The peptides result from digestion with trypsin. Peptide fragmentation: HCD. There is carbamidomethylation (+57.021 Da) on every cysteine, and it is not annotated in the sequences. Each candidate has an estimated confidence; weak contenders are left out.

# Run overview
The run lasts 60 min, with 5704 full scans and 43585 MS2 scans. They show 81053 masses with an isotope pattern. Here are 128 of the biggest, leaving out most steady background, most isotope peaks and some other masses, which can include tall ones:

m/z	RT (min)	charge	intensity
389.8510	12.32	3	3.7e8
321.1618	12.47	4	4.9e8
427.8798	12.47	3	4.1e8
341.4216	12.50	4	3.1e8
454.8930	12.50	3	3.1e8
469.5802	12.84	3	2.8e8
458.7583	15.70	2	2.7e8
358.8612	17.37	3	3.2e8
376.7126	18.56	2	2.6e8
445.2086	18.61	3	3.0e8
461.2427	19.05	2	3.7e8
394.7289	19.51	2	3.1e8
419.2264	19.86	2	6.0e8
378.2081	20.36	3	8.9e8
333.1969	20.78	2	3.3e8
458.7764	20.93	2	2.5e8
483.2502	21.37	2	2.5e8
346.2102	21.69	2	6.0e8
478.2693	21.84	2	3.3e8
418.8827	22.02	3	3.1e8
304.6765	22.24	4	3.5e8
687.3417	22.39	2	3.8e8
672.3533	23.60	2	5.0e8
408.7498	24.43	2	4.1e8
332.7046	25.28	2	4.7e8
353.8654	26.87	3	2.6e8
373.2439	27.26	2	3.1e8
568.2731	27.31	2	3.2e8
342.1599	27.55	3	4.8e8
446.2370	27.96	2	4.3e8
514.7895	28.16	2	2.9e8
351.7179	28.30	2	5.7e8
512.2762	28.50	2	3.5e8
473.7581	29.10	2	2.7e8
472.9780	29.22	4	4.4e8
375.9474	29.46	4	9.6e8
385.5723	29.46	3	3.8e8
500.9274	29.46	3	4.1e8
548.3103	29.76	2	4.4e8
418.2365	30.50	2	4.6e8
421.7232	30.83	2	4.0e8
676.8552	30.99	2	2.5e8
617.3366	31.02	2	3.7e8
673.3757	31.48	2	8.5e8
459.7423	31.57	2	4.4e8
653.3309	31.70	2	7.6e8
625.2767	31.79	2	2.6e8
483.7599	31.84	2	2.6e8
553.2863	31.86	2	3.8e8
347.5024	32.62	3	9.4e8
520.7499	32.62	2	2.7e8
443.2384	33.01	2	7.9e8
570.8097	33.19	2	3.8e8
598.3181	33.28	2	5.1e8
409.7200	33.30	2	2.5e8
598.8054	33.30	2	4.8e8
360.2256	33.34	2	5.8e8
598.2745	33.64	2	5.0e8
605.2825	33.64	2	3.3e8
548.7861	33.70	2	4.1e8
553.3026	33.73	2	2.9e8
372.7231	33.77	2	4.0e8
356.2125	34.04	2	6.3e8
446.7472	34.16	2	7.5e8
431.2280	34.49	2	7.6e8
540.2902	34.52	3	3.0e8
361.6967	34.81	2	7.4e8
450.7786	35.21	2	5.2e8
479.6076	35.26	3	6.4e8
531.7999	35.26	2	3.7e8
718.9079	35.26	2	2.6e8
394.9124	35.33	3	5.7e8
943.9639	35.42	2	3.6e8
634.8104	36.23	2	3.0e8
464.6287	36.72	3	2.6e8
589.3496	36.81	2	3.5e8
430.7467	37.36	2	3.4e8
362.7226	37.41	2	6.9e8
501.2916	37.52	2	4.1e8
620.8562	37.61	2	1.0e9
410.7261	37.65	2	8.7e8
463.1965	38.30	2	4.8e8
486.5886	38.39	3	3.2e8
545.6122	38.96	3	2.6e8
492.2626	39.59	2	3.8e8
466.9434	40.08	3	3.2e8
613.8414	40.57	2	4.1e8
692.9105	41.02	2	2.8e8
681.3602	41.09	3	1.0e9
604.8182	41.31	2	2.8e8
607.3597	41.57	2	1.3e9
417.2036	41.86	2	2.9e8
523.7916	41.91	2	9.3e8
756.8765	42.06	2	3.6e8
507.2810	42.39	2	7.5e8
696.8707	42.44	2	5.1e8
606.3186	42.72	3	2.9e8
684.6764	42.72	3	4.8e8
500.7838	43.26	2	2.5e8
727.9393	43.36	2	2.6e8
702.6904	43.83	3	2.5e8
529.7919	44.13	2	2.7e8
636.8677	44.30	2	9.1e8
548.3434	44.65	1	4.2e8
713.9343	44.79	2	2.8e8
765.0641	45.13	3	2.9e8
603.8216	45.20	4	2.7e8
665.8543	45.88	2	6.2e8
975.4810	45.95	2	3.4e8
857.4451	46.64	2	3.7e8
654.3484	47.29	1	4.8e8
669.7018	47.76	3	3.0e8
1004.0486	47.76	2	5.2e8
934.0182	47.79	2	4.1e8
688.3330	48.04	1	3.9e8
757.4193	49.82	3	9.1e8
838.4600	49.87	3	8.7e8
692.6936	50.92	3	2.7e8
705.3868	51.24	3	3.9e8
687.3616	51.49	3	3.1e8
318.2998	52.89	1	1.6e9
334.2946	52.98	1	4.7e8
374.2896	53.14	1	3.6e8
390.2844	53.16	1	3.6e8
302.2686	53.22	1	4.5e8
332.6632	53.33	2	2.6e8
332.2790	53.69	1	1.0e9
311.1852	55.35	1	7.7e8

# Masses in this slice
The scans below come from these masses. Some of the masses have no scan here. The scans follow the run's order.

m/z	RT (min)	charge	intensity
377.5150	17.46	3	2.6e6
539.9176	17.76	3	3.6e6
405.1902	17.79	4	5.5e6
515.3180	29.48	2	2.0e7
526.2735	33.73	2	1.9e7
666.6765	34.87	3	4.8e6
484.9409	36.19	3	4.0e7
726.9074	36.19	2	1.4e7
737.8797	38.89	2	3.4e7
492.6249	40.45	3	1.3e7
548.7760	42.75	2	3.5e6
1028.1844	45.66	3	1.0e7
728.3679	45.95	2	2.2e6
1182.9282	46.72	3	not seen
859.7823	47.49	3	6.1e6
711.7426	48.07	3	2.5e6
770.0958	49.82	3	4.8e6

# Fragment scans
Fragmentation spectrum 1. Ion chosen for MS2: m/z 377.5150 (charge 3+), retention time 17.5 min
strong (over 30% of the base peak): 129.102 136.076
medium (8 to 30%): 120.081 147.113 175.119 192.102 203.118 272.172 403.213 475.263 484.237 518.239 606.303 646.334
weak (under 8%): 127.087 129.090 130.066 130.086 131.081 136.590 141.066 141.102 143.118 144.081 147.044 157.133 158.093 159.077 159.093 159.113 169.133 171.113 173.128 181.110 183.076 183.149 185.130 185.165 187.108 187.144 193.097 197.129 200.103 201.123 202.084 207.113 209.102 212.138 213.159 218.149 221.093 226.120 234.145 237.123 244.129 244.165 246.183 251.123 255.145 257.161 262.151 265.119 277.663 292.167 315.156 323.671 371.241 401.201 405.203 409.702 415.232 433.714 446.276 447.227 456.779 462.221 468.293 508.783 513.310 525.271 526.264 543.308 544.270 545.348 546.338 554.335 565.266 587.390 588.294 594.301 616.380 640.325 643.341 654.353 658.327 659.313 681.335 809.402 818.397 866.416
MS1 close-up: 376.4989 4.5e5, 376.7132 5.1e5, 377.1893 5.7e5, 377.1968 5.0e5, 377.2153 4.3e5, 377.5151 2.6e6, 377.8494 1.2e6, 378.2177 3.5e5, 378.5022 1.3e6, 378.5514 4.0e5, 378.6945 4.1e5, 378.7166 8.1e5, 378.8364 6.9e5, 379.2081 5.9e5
Suggested sequence: YTGYKDMPR
Conf.: 99%
Also possible: -
Peak assignments: 131.081 is int TG-CO, 136.076 is imm. Y, 136.590 is y2^2, 141.066 is int TG-H2O, 158.093 is y1-NH3, 159.077 is int TG, 175.119 is y1, 193.097 is int GY-CO, 221.093 is int GY, 237.123 is a2, 244.129 is int KD, 255.145 is y2-NH3, 265.119 is b2, 272.172 is y2, 292.167 is int YK, 315.156 is y5-NH3^2, 323.671 is y5^2, 403.213 is y3, 405.203 is y6^2, 433.714 is y7^2, 484.237 is y8^2, 518.239 is y4, 646.334 is y5, 809.402 is y6, 866.416 is y7

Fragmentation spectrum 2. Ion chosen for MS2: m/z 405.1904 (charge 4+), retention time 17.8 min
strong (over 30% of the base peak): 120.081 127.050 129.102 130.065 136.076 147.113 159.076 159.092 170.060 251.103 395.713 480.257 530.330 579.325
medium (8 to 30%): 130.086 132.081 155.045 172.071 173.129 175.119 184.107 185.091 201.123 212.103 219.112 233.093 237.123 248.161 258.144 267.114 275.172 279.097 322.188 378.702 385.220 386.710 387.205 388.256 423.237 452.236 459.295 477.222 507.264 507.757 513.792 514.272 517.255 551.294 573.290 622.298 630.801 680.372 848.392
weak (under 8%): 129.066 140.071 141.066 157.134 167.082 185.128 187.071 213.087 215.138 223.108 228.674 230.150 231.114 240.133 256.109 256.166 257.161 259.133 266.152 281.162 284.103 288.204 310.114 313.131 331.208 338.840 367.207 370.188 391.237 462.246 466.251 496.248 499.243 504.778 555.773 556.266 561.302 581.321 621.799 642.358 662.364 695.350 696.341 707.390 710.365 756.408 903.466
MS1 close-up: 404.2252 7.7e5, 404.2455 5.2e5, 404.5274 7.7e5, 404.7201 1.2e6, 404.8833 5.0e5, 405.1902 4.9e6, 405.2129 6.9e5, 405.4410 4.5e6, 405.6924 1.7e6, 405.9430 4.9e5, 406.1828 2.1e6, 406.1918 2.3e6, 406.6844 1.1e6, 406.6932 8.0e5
Suggested sequence: GNWDNQFNKEHTK
Conf.: 99%
Also possible: -
Peak assignments: 120.081 is imm. F, 129.102 is y1-H2O, 130.086 is y1-NH3, 147.113 is y1, 155.045 is b2-NH3, 159.092 is imm. W, 172.071 is b2, 184.107 is y3-H2O^2, 230.150 is y2-H2O, 248.161 is y2, 367.207 is y3-H2O, 370.188 is y6-NH3^2, 378.702 is y6^2, 385.220 is y3, 452.236 is y7^2, 496.248 is y4-H2O, 507.264 is y8-H2O^2, 507.757 is y8-NH3^2, 573.290 is y9^2, 621.799 is y10-H2O^2, 622.298 is y10-NH3^2, 630.801 is y10^2, 642.358 is y5, 756.408 is y6, 903.466 is y7

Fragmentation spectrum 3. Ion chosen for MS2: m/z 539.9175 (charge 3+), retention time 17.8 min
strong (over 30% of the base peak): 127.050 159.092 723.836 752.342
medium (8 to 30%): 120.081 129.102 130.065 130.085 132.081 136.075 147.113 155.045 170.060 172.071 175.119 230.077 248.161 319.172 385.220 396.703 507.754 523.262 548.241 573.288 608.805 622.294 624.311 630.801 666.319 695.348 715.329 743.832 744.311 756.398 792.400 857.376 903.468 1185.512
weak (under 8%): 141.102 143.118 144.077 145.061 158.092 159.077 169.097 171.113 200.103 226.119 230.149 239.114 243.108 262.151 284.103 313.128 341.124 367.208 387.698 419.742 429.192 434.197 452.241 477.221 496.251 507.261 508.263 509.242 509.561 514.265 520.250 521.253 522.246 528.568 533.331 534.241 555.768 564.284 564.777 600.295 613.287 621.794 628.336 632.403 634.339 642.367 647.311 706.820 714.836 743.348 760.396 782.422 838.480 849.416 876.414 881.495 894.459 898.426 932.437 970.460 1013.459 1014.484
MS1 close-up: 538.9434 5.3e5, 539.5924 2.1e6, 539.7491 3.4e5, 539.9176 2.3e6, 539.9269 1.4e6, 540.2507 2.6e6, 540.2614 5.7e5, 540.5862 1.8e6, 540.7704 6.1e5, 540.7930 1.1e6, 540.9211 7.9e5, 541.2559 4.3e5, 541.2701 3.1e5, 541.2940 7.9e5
Same neutral mass as scan 2, in a different charge state and at about the same time. The peaks in common include scan 2's y1, y2, y3, y6, y7, y7^2, y9^2 and y10^2.
Suggested sequence: GNWDNQFNKEHTK
Conf.: 99%
Also possible: -
Peak assignments: 120.081 is imm. F, 129.102 is y1-H2O, 130.085 is y1-NH3, 144.077 is a2, 147.113 is y1, 155.045 is b2-NH3, 159.092 is imm. W, 172.071 is b2, 230.149 is y2-H2O, 248.161 is y2, 341.124 is b3-NH3, 367.208 is y3-H2O, 385.220 is y3, 452.241 is y7^2, 496.251 is y4-H2O, 507.261 is y8-H2O^2, 507.754 is y8-NH3^2, 514.265 is y4, 534.241 is parent-NH3^3, 564.284 is y9-H2O^2, 564.777 is y9-NH3^2, 573.288 is y9^2, 621.794 is y10-H2O^2, 622.294 is y10-NH3^2, 630.801 is y10^2, 714.836 is y11-H2O^2, 715.329 is y11-NH3^2, 723.836 is y11^2, 756.398 is y6, 903.468 is y7

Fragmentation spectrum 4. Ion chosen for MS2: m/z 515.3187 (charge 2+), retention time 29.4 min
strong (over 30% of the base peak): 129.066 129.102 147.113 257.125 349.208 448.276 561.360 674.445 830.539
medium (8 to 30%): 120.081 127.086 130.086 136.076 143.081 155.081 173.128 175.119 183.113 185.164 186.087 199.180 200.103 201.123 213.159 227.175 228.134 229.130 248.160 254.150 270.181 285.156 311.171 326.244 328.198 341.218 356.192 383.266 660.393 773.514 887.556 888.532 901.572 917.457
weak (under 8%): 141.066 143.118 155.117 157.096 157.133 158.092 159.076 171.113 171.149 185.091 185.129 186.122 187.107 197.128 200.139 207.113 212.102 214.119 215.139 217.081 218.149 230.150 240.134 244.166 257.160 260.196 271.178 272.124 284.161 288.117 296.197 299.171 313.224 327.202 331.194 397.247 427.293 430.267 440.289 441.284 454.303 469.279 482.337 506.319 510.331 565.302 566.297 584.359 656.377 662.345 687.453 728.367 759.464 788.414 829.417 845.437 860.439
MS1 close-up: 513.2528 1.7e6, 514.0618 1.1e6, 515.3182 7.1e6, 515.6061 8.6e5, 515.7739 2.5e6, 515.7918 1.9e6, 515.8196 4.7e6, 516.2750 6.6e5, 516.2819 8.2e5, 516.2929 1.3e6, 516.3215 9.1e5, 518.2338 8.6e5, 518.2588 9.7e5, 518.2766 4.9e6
Suggested sequence: GAAGVIIVTTK
Conf.: 99%
Also possible: -
Peak assignments: 129.066 is b2, 129.102 is y1-H2O, 130.086 is y1-NH3, 143.081 is int AA, 147.113 is y1, 157.096 is int GV, 173.128 is int VT-CO, 183.113 is int VT-H2O, 185.164 is int VI-CO, 199.180 is int II-CO, 200.103 is b3, 201.123 is int VT, 213.159 is int VI, 227.175 is int II, 228.134 is int AGV, 229.130 is a4, 230.150 is y2-H2O, 248.160 is y2, 257.125 is b4, 270.181 is int GVI, 299.171 is int AAGV, 326.244 is int VII, 328.198 is a5, 331.194 is y3-H2O, 341.218 is int AGVI, 349.208 is y3, 356.192 is b5, 383.266 is int GVII, 427.293 is int IIVT, 430.267 is y4-H2O, 441.284 is a6, 448.276 is y4, 469.279 is b6, 561.360 is y5, 674.445 is y6, 773.514 is y7, 830.539 is y8, 901.572 is y9

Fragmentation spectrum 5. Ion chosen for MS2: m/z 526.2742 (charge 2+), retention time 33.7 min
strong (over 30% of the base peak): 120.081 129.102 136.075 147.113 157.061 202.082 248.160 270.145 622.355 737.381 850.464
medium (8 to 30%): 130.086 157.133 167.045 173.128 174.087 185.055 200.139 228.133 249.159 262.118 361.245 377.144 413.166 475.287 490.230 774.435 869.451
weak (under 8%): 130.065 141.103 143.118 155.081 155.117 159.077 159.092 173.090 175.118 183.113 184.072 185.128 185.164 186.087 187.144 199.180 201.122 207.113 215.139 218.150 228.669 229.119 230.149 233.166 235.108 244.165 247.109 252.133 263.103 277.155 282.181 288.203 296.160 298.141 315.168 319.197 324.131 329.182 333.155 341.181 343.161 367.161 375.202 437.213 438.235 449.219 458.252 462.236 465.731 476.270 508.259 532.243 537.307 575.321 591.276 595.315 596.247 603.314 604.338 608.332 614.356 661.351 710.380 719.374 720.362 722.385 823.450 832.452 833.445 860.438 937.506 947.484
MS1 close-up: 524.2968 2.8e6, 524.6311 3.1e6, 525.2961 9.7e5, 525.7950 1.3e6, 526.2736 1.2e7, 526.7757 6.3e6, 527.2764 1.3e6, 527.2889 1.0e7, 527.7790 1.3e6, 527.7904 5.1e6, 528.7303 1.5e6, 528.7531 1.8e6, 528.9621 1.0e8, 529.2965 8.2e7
Suggested sequence: SNLDFNITK
Conf.: 99%
Also possible: -
Peak assignments: 120.081 is imm. F, 129.102 is y1-H2O, 130.086 is y1-NH3, 147.113 is y1, 174.087 is a2, 184.072 is b2-H2O, 185.055 is b2-NH3, 187.144 is int IT-CO, 200.139 is int NL-CO, 201.122 is int LD-CO, 202.082 is b2, 215.139 is int IT, 228.133 is int NL, 229.119 is int LD, 230.149 is y2-H2O, 235.108 is int DF-CO, 248.160 is y2, 262.118 is int FN, 263.103 is int DF, 298.141 is b3-NH3, 315.168 is b3, 329.182 is int NIT, 343.161 is int NLD, 361.245 is y3, 375.202 is int FNI, 377.144 is int DFN, 413.166 is b4-NH3, 475.287 is y4, 490.230 is int NLDF, 622.355 is y5, 719.374 is y6-H2O, 720.362 is y6-NH3, 737.381 is y6, 832.452 is y7-H2O, 833.445 is y7-NH3, 850.464 is y7, 947.484 is y8-NH3

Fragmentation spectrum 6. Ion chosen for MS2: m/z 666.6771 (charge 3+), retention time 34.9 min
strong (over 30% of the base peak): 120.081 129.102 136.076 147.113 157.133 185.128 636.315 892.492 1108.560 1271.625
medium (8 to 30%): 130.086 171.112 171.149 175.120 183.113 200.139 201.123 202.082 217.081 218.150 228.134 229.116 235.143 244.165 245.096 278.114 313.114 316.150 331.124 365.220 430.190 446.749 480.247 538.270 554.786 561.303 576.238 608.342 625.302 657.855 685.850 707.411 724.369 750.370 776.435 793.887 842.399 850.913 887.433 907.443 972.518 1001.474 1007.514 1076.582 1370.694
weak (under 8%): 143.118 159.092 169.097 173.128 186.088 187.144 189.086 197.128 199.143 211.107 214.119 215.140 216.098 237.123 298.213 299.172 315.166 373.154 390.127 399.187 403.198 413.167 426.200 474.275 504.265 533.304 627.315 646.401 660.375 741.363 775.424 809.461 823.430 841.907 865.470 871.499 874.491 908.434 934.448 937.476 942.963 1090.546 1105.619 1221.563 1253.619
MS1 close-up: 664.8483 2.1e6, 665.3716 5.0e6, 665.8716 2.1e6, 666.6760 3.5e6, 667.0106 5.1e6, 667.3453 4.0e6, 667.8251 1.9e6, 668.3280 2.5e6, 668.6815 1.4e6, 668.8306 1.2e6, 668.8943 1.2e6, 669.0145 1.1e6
Suggested sequence: LALNSEVYTDGQVKDFAK
Conf.: 99%
Also possible: -
Peak assignments: 120.081 is imm. F, 129.102 is y1-H2O, 130.086 is y1-NH3, 136.076 is imm. Y, 147.113 is y1, 157.133 is a2, 183.113 is y3^2, 185.128 is b2, 186.088 is int GQ, 189.086 is int SE-CO, 200.139 is y2-H2O, 201.123 is y2-NH3, 202.082 is int NS, 211.107 is int EV-H2O, 217.081 is int SE, 218.150 is y2, 228.134 is int LN, 229.116 is int EV, 298.213 is b3, 299.172 is int ALN, 313.114 is int NSE-H2O, 315.166 is int LNS, 316.150 is int SEV, 331.124 is int NSE, 365.220 is y3, 430.190 is int NSEV, 446.749 is y8^2, 480.247 is y4, 504.265 is y9^2, 554.786 is y10^2, 608.342 is y5, 627.315 is y11-H2O^2, 636.315 is y11^2, 685.850 is y12^2, 707.411 is y6, 741.363 is y13-H2O^2, 750.370 is y13^2, 793.887 is y14^2, 841.907 is y15-H2O^2, 842.399 is y15-NH3^2, 850.913 is y15^2, 892.492 is y8, 907.443 is y16^2, 934.448 is y17-NH3^2, 942.963 is y17^2, 1007.514 is y9, 1090.546 is y10-H2O, 1108.560 is y10, 1253.619 is y11-H2O, 1271.625 is y11, 1370.694 is y12

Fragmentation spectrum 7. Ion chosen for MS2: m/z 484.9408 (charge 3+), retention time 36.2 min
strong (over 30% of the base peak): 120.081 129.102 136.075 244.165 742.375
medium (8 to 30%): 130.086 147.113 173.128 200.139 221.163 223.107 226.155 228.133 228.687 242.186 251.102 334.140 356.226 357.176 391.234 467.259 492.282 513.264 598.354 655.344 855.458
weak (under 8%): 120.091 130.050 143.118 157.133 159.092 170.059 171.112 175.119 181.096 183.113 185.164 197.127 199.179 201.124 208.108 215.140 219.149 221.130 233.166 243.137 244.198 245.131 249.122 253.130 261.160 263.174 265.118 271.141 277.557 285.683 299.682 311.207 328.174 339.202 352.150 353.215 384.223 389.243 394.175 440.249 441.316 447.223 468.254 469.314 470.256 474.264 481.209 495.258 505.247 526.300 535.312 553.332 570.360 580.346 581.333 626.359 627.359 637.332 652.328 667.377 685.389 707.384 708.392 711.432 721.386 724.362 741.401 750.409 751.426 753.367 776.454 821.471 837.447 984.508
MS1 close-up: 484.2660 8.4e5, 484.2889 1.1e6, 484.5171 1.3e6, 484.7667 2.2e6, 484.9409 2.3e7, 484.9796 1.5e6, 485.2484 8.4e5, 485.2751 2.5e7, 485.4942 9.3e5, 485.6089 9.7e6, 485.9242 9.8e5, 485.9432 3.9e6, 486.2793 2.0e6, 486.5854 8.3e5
Suggested sequence: LKNIELSYTFPK
Conf.: 99%
Also possible: -
Peak assignments: 120.081 is imm. F, 129.102 is y1-H2O, 130.086 is y1-NH3, 136.075 is imm. Y, 147.113 is y1, 173.128 is int LS-CO, 183.113 is int LS-H2O, 200.139 is int NI-CO, 201.124 is int LS, 221.130 is int TF-CO, 223.107 is int SY-CO, 226.155 is b4-H2O^2, 228.133 is int NI, 242.186 is b2, 244.165 is y2, 249.122 is int TF, 251.102 is int SY, 265.118 is int YT, 299.682 is b5^2, 328.174 is y5^2, 334.140 is int SYT-H2O, 339.202 is b3-NH3, 352.150 is int SYT, 356.226 is b3, 357.176 is int NIE, 391.234 is y3, 441.316 is a4, 469.314 is b4, 474.264 is y4-H2O, 492.282 is y4, 570.360 is a5, 580.346 is b5-H2O, 581.333 is b5-NH3, 598.354 is b5, 637.332 is y5-H2O, 655.344 is y5, 711.432 is b6, 724.362 is y6-H2O, 742.375 is y6, 837.447 is y7-H2O, 855.458 is y7, 984.508 is y8

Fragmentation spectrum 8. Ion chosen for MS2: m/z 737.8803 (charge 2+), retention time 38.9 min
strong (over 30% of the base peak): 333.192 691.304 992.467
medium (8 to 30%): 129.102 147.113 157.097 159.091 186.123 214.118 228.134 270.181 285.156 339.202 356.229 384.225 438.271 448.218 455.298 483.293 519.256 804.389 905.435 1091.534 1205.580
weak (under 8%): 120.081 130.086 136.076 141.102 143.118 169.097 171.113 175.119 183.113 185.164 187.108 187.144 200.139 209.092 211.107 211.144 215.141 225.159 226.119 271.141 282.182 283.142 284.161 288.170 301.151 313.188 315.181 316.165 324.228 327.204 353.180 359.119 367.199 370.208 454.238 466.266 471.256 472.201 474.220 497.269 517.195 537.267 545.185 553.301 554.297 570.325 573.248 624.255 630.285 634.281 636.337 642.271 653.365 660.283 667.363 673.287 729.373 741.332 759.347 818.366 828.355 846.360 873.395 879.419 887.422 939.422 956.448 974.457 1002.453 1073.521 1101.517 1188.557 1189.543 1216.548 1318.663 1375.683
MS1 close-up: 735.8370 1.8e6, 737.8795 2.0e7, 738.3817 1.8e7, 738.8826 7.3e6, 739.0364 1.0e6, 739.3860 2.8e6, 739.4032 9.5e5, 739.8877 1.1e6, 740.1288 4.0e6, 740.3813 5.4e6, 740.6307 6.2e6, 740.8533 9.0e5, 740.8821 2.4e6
Suggested sequence: VGLNVSTIADGDWK
Conf.: 99%
Also possible: -
Peak assignments: 129.102 is a2, 130.086 is y1-NH3, 143.118 is int GL-CO, 147.113 is y1, 157.097 is b2, 159.091 is imm. W, 169.097 is int VS-H2O, 171.113 is int GL, 186.123 is int NV-CO, 187.108 is int VS, 200.139 is int LN-CO, 214.118 is int NV, 228.134 is int LN, 270.181 is b3, 283.142 is int NVS-H2O, 285.156 is int GLN, 301.151 is int NVS, 315.181 is y2-H2O, 316.165 is y2-NH3, 327.204 is int LNV, 333.192 is y2, 356.229 is a4, 359.119 is int ADGD, 367.199 is b4-NH3, 384.225 is b4, 448.218 is y3, 455.298 is a5, 466.266 is b5-NH3, 483.293 is b5, 537.267 is y10-H2O^2, 553.301 is b6-NH3, 570.325 is b6, 653.365 is b7-H2O, 673.287 is y6-H2O, 691.304 is y6, 729.373 is parent-NH3^2, 804.389 is y7, 887.422 is y8-H2O, 905.435 is y8, 974.457 is y9-H2O, 992.467 is y9, 1073.521 is y10-H2O, 1091.534 is y10, 1188.557 is y11-NH3, 1205.580 is y11, 1318.663 is y12, 1375.683 is y13

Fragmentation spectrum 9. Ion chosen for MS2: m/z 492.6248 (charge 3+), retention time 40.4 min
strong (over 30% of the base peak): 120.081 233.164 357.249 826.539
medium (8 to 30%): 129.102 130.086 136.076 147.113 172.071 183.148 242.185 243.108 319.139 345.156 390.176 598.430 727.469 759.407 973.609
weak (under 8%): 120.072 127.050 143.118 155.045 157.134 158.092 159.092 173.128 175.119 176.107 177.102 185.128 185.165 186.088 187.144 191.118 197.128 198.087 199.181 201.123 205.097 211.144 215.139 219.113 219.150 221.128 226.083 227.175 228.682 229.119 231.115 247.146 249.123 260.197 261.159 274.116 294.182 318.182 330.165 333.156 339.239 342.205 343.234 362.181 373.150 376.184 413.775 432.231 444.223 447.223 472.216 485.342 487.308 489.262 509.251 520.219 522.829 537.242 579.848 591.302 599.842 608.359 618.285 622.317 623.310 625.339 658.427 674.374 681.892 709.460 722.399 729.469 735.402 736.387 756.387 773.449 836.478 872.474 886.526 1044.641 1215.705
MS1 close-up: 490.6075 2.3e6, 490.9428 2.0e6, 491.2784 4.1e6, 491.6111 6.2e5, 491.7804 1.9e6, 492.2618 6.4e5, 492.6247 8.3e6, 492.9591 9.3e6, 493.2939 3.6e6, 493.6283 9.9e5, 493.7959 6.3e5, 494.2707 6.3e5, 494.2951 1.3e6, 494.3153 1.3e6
Suggested sequence: unidentified

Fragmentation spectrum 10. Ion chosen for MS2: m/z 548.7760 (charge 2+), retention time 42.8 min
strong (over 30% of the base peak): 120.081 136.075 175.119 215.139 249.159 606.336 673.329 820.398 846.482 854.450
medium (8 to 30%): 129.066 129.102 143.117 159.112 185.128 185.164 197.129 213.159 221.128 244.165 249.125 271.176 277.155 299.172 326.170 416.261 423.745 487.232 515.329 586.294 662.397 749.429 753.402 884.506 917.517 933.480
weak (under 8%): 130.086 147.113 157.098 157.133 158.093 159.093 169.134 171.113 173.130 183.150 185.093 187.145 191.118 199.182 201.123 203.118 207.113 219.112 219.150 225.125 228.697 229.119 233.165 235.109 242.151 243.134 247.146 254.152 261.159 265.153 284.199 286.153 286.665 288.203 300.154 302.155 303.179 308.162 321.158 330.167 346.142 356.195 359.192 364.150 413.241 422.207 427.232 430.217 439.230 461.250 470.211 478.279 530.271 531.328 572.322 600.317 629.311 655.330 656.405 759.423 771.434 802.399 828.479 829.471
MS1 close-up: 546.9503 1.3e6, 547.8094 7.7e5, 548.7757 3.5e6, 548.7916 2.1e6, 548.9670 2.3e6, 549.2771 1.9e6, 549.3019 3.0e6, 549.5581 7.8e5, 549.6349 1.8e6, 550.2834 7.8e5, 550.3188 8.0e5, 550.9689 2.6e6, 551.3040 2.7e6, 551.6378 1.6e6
Suggested sequence: YLFSFTYR
Conf.: 99%
Also possible: -
Peak assignments: 120.081 is imm. F, 136.075 is imm. Y, 158.093 is y1-NH3, 175.119 is y1, 249.159 is a2, 277.155 is b2, 321.158 is y2-NH3, 422.207 is y3-NH3, 439.230 is y3, 586.294 is y4, 673.329 is y5, 820.398 is y6, 933.480 is y7

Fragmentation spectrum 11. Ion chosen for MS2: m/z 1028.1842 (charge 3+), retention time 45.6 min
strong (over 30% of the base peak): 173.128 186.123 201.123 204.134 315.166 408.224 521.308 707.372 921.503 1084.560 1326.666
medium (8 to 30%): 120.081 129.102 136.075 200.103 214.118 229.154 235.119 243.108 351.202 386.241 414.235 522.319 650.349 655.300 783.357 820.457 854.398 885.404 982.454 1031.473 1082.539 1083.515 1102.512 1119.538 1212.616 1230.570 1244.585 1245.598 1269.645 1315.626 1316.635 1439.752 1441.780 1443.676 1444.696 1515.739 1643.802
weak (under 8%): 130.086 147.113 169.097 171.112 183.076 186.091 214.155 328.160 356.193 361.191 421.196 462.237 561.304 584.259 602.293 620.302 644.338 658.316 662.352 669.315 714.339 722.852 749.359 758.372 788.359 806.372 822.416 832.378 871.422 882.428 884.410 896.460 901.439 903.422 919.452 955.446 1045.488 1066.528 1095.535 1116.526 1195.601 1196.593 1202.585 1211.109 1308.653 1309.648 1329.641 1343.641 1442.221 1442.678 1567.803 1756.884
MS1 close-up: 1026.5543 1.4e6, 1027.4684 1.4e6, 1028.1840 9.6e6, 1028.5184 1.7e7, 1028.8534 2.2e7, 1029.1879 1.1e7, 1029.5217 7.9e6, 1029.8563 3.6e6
Suggested sequence: TVNVFTPHWYAQAQIGGQYTLGEIGFGK
Conf.: 99%
Also possible: -
Peak assignments: 120.081 is imm. F, 129.102 is y1-H2O, 130.086 is y1-NH3, 136.075 is imm. Y, 147.113 is y1, 171.112 is int IG, 173.128 is a2, 186.123 is y2-H2O, 200.103 is int AQ, 201.123 is b2, 204.134 is y2, 214.118 is int VN, 235.119 is int PH, 243.108 is int GGQ, 315.166 is b3, 328.160 is int QAQ, 351.202 is y3, 356.193 is int QIGG, 386.241 is a4, 408.224 is y4, 414.235 is b4, 421.196 is int PHW, 462.237 is int NVFT, 521.308 is y5, 561.304 is b5, 584.259 is int PHWY, 644.338 is b6-H2O, 650.349 is y6, 655.300 is int PHWYA, 662.352 is b6, 707.372 is y7, 714.339 is b12-NH3^2, 722.852 is b12^2, 749.359 is b13-H2O^2, 758.372 is b13^2, 783.357 is int PHWYAQ, 820.457 is y8, 896.460 is b8, 921.503 is y9, 1082.539 is b9, 1084.560 is y10, 1195.601 is y11-NH3, 1202.585 is y22-NH3^2, 1211.109 is y22^2, 1212.616 is y11, 1245.598 is b10, 1269.645 is y12, 1308.653 is y13-H2O, 1309.648 is y13-NH3, 1316.635 is b11, 1326.666 is y13, 1329.641 is b24-NH3^2, 1439.752 is y14, 1444.696 is b12, 1515.739 is b13, 1567.803 is y15, 1643.802 is b14, 1756.884 is b15

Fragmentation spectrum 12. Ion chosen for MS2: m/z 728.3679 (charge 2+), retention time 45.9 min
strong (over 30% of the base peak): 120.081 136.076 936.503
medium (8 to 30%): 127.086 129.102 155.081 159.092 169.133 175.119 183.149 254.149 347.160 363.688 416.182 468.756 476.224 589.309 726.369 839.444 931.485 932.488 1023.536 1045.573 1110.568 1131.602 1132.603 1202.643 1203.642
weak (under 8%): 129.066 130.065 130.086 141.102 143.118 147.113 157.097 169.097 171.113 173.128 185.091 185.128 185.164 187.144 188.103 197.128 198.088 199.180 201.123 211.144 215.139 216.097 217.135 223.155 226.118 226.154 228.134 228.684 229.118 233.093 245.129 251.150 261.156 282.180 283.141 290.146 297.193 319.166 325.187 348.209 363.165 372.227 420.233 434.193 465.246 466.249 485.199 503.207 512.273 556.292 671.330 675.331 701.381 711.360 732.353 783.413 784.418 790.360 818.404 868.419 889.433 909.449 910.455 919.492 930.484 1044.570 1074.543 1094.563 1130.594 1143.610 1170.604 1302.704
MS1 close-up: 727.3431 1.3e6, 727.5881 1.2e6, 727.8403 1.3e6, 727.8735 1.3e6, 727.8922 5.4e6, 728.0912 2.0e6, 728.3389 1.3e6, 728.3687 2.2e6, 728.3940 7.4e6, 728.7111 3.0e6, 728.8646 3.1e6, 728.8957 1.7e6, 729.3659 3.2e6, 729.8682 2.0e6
Suggested sequence: NTFAIAMLEGFNK
Conf.: 90%
Also possible: -
Peak assignments: 120.081 is imm. F, 129.102 is y1-H2O, 130.086 is y1-NH3, 147.113 is y1, 188.103 is a2, 198.088 is b2-H2O, 216.097 is b2, 261.156 is y2, 363.165 is b3, 465.246 is y4, 909.449 is y8

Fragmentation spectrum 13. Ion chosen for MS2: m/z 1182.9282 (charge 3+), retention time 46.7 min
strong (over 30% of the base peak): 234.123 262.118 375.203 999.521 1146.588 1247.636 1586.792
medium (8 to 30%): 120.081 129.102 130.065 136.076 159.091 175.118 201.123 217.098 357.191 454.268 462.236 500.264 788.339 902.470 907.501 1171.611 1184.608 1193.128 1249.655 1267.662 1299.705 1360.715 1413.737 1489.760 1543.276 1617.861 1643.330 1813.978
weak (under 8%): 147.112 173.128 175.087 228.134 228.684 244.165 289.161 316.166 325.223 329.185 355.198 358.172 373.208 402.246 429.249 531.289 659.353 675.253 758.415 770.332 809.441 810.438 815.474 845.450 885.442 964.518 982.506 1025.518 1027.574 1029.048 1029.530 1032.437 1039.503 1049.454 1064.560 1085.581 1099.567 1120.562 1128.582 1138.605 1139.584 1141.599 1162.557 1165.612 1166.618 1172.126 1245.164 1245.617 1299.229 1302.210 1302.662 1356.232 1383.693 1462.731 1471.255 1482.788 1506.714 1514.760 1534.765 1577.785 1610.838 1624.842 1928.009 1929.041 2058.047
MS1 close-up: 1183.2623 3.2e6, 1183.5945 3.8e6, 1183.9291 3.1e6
Suggested sequence: NFLSGSDDNVISQIENPVKELTFPGSVQEINR
Conf.: 99%
Also possible: -
Peak assignments: 120.081 is imm. F, 173.128 is int LS-CO, 175.118 is y1, 201.123 is int LS, 228.134 is int VQ, 234.123 is a2, 262.118 is b2, 289.161 is y2, 325.223 is int PVK, 329.185 is int ISQ, 357.191 is b3-H2O, 358.172 is b3-NH3, 375.203 is b3, 402.246 is y3, 454.268 is int PVKE, 462.236 is b4, 500.264 is y9^2, 531.289 is y4, 659.353 is y5, 758.415 is y6, 809.441 is y14^2, 845.450 is y7, 885.442 is y8-NH3, 902.470 is y8, 907.501 is y16^2, 964.518 is y17^2, 982.506 is y9-NH3, 999.521 is y9, 1029.048 is y18^2, 1032.437 is b10-NH3, 1049.454 is b10, 1085.581 is y19^2, 1128.582 is y10-H2O, 1146.588 is y10, 1162.557 is b11, 1184.608 is y21-NH3^2, 1193.128 is y21^2, 1247.636 is y11, 1249.655 is y22^2, 1356.232 is y24^2, 1360.715 is y12, 1413.737 is y25^2, 1462.731 is y26-NH3^2, 1471.255 is y26^2, 1489.760 is y13, 1514.760 is y27^2, 1534.765 is y28-NH3^2, 1543.276 is y28^2, 1577.785 is y29-H2O^2, 1586.792 is y29^2, 1617.861 is y14, 1643.330 is y30^2, 1813.978 is y16, 1928.009 is y17, 2058.047 is b19

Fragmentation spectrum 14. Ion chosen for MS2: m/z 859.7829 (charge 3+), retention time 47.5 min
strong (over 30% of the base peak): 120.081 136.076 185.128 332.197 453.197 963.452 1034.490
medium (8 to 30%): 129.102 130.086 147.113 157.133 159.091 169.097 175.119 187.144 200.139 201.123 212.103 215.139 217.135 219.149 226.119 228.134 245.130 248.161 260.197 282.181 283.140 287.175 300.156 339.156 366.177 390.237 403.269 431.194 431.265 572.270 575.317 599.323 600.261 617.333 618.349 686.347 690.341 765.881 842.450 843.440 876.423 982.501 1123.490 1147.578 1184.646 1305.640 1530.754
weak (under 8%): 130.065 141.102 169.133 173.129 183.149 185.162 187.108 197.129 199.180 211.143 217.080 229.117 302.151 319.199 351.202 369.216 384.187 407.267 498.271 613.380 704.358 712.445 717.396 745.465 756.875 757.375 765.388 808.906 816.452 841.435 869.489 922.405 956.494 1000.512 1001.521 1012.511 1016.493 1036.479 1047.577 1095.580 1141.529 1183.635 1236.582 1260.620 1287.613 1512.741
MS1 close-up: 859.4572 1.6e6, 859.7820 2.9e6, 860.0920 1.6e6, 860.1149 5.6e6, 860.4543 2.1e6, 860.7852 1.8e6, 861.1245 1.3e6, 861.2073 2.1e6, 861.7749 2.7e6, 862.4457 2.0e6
Suggested sequence: LAFVPALSFTPQGTIASWDGQAATK
Conf.: 90%
Also possible: -
Peak assignments: 120.081 is imm. F, 129.102 is y1-H2O, 130.086 is y1-NH3, 141.102 is int PA-CO, 147.113 is y1, 157.133 is a2, 159.091 is imm. W, 169.097 is int PA, 169.133 is int VP-CO, 173.129 is int LS-CO, 185.128 is b2, 187.108 is y4-NH3^2, 187.144 is int TI-CO, 197.129 is int VP, 201.123 is int LS, 215.139 is int TI, 226.119 is int PQ, 248.161 is y2, 282.181 is int PAL, 283.140 is int PQG, 319.199 is y3, 332.197 is b3, 369.216 is int PALS, 384.187 is int TPQG, 390.237 is y4, 403.269 is a4, 431.265 is b4, 575.317 is y6, 617.333 is int PALSFT, 690.341 is y7, 712.445 is b7, 756.875 is y15-H2O^2, 757.375 is y15-NH3^2, 765.881 is y15^2, 876.423 is y8, 963.452 is y9, 1034.490 is y10, 1147.578 is y11, 1305.640 is y13, 1512.741 is y15-H2O, 1530.754 is y15

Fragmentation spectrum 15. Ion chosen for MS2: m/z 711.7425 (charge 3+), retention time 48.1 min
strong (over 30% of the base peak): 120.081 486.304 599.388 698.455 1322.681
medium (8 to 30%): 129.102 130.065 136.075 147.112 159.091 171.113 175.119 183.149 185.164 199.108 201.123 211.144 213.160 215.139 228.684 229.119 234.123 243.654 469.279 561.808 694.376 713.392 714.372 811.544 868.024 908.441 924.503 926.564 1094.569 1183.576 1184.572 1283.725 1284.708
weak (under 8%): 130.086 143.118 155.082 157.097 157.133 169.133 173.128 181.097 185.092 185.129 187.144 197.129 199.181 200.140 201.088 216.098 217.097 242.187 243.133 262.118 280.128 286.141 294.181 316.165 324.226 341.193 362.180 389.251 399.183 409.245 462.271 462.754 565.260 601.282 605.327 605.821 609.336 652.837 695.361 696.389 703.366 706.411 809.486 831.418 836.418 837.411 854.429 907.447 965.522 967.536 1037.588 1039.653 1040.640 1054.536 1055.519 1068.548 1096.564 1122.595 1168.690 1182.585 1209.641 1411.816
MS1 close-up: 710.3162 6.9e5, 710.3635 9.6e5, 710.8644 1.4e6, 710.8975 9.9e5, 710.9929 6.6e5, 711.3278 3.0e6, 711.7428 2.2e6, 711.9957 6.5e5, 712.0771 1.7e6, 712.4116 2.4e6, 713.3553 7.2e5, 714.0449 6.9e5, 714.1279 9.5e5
Suggested sequence: (ac)-ASPTPLLKDELDIVIPTIR
Conf.: 99%
Also possible: -
Peak assignments: 157.097 is int SP-CO, 171.113 is int PT-CO, 175.119 is y1, 181.097 is int PT-H2O, 183.149 is int PL-CO, 185.092 is int SP, 185.164 is int IV-CO, 187.144 is int TI-CO, 197.129 is int TI-H2O, 199.108 is int PT, 201.088 is b2, 201.123 is int LD-CO, 211.144 is int PL, 213.160 is int IV, 215.139 is int TI, 229.119 is int LD, 242.187 is int LK, 243.133 is int EL, 243.654 is y4^2, 280.128 is b3-H2O, 286.141 is int SPT, 324.226 is int PLL, 389.251 is y3, 399.183 is b4, 409.245 is int PTPL, 469.279 is y4-NH3, 486.304 is y4, 599.388 is y5, 652.837 is b12-H2O^2, 696.389 is int PLLKDE, 698.455 is y6, 706.411 is y12^2, 811.544 is y7, 868.024 is y15^2, 926.564 is y8, 965.522 is b9, 1039.653 is y9, 1094.569 is b10, 1168.690 is y10, 1283.725 is y11, 1322.681 is b12, 1411.816 is y12

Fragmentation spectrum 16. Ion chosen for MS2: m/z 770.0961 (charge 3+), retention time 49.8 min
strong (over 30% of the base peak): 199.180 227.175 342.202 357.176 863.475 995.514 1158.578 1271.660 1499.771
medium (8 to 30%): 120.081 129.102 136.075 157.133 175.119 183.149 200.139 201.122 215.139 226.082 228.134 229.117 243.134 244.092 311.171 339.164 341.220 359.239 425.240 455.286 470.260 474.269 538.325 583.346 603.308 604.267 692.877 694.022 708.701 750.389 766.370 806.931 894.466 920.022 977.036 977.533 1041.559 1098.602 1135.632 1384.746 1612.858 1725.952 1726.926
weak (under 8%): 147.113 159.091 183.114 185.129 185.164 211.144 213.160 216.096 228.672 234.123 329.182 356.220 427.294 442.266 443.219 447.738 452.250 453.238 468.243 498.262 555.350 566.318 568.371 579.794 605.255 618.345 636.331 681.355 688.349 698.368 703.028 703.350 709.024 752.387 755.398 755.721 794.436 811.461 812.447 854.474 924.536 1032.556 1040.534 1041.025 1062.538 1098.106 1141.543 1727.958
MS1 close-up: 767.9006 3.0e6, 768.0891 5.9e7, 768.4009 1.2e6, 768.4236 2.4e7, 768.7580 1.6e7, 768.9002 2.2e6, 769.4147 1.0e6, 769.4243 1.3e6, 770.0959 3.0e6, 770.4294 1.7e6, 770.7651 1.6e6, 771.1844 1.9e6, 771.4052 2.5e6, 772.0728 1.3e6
Suggested sequence: ILENILLDLLYTKYEDLAR
Conf.: 99%
Also possible: -
Peak assignments: 136.075 is imm. Y, 157.133 is int LA-CO, 175.119 is y1, 185.129 is int LA, 199.180 is a2, 200.139 is int NI-CO, 201.122 is int LD-CO, 215.139 is int LE-CO, 216.096 is int EN-CO, 226.082 is int EN-H2O, 227.175 is b2, 228.134 is int NI, 229.117 is int LD, 243.134 is int LE, 244.092 is int EN, 339.164 is int LEN-H2O, 341.220 is int NIL, 342.202 is int LLD, 356.220 is b3, 357.176 is int LEN, 359.239 is y3, 442.266 is a4, 447.738 is y7^2, 452.250 is b4-H2O, 453.238 is b4-NH3, 455.286 is int ILLD, 470.260 is b4, 474.269 is y4, 498.262 is y8^2, 555.350 is a5, 566.318 is b5-NH3, 579.794 is y9^2, 583.346 is b5, 603.308 is y5, 636.331 is y10^2, 692.877 is y11^2, 750.389 is y12^2, 766.370 is y6, 806.931 is y13^2, 854.474 is y14-H2O^2, 863.475 is y14^2, 894.466 is y7, 920.022 is y15^2, 924.536 is b8, 977.036 is y16^2, 977.533 is y16^2+i, 995.514 is y8, 1032.556 is y17-H2O^2, 1041.559 is y17^2, 1098.106 is y18^2, 1098.602 is y18^2+i, 1141.543 is y9-NH3, 1158.578 is y9, 1271.660 is y10, 1384.746 is y11, 1499.771 is y12, 1612.858 is y13, 1725.952 is y14

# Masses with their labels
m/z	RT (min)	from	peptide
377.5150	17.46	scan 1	YTGYKDMPR
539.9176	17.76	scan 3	GNWDNQFNKEHTK
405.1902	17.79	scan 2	GNWDNQFNKEHTK
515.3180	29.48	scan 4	GAAGVIIVTTK
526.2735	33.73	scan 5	SNLDFNITK
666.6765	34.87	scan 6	LALNSEVYTDGQVKDFAK
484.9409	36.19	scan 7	LKNIELSYTFPK
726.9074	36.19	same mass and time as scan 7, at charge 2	LKNIELSYTFPK
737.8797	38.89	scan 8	VGLNVSTIADGDWK
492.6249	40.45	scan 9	not assigned
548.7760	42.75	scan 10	YLFSFTYR
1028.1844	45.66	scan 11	TVNVFTPHWYAQAQIGGQYTLGEIGFGK
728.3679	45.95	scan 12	NTFAIAMLEGFNK
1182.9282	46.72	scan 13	NFLSGSDDNVISQIENPVKELTFPGSVQEINR
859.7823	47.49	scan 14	LAFVPALSFTPQGTIASWDGQAATK
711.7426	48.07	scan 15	(ac)-ASPTPLLKDELDIVIPTIR
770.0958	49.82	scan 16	ILENILLDLLYTKYEDLAR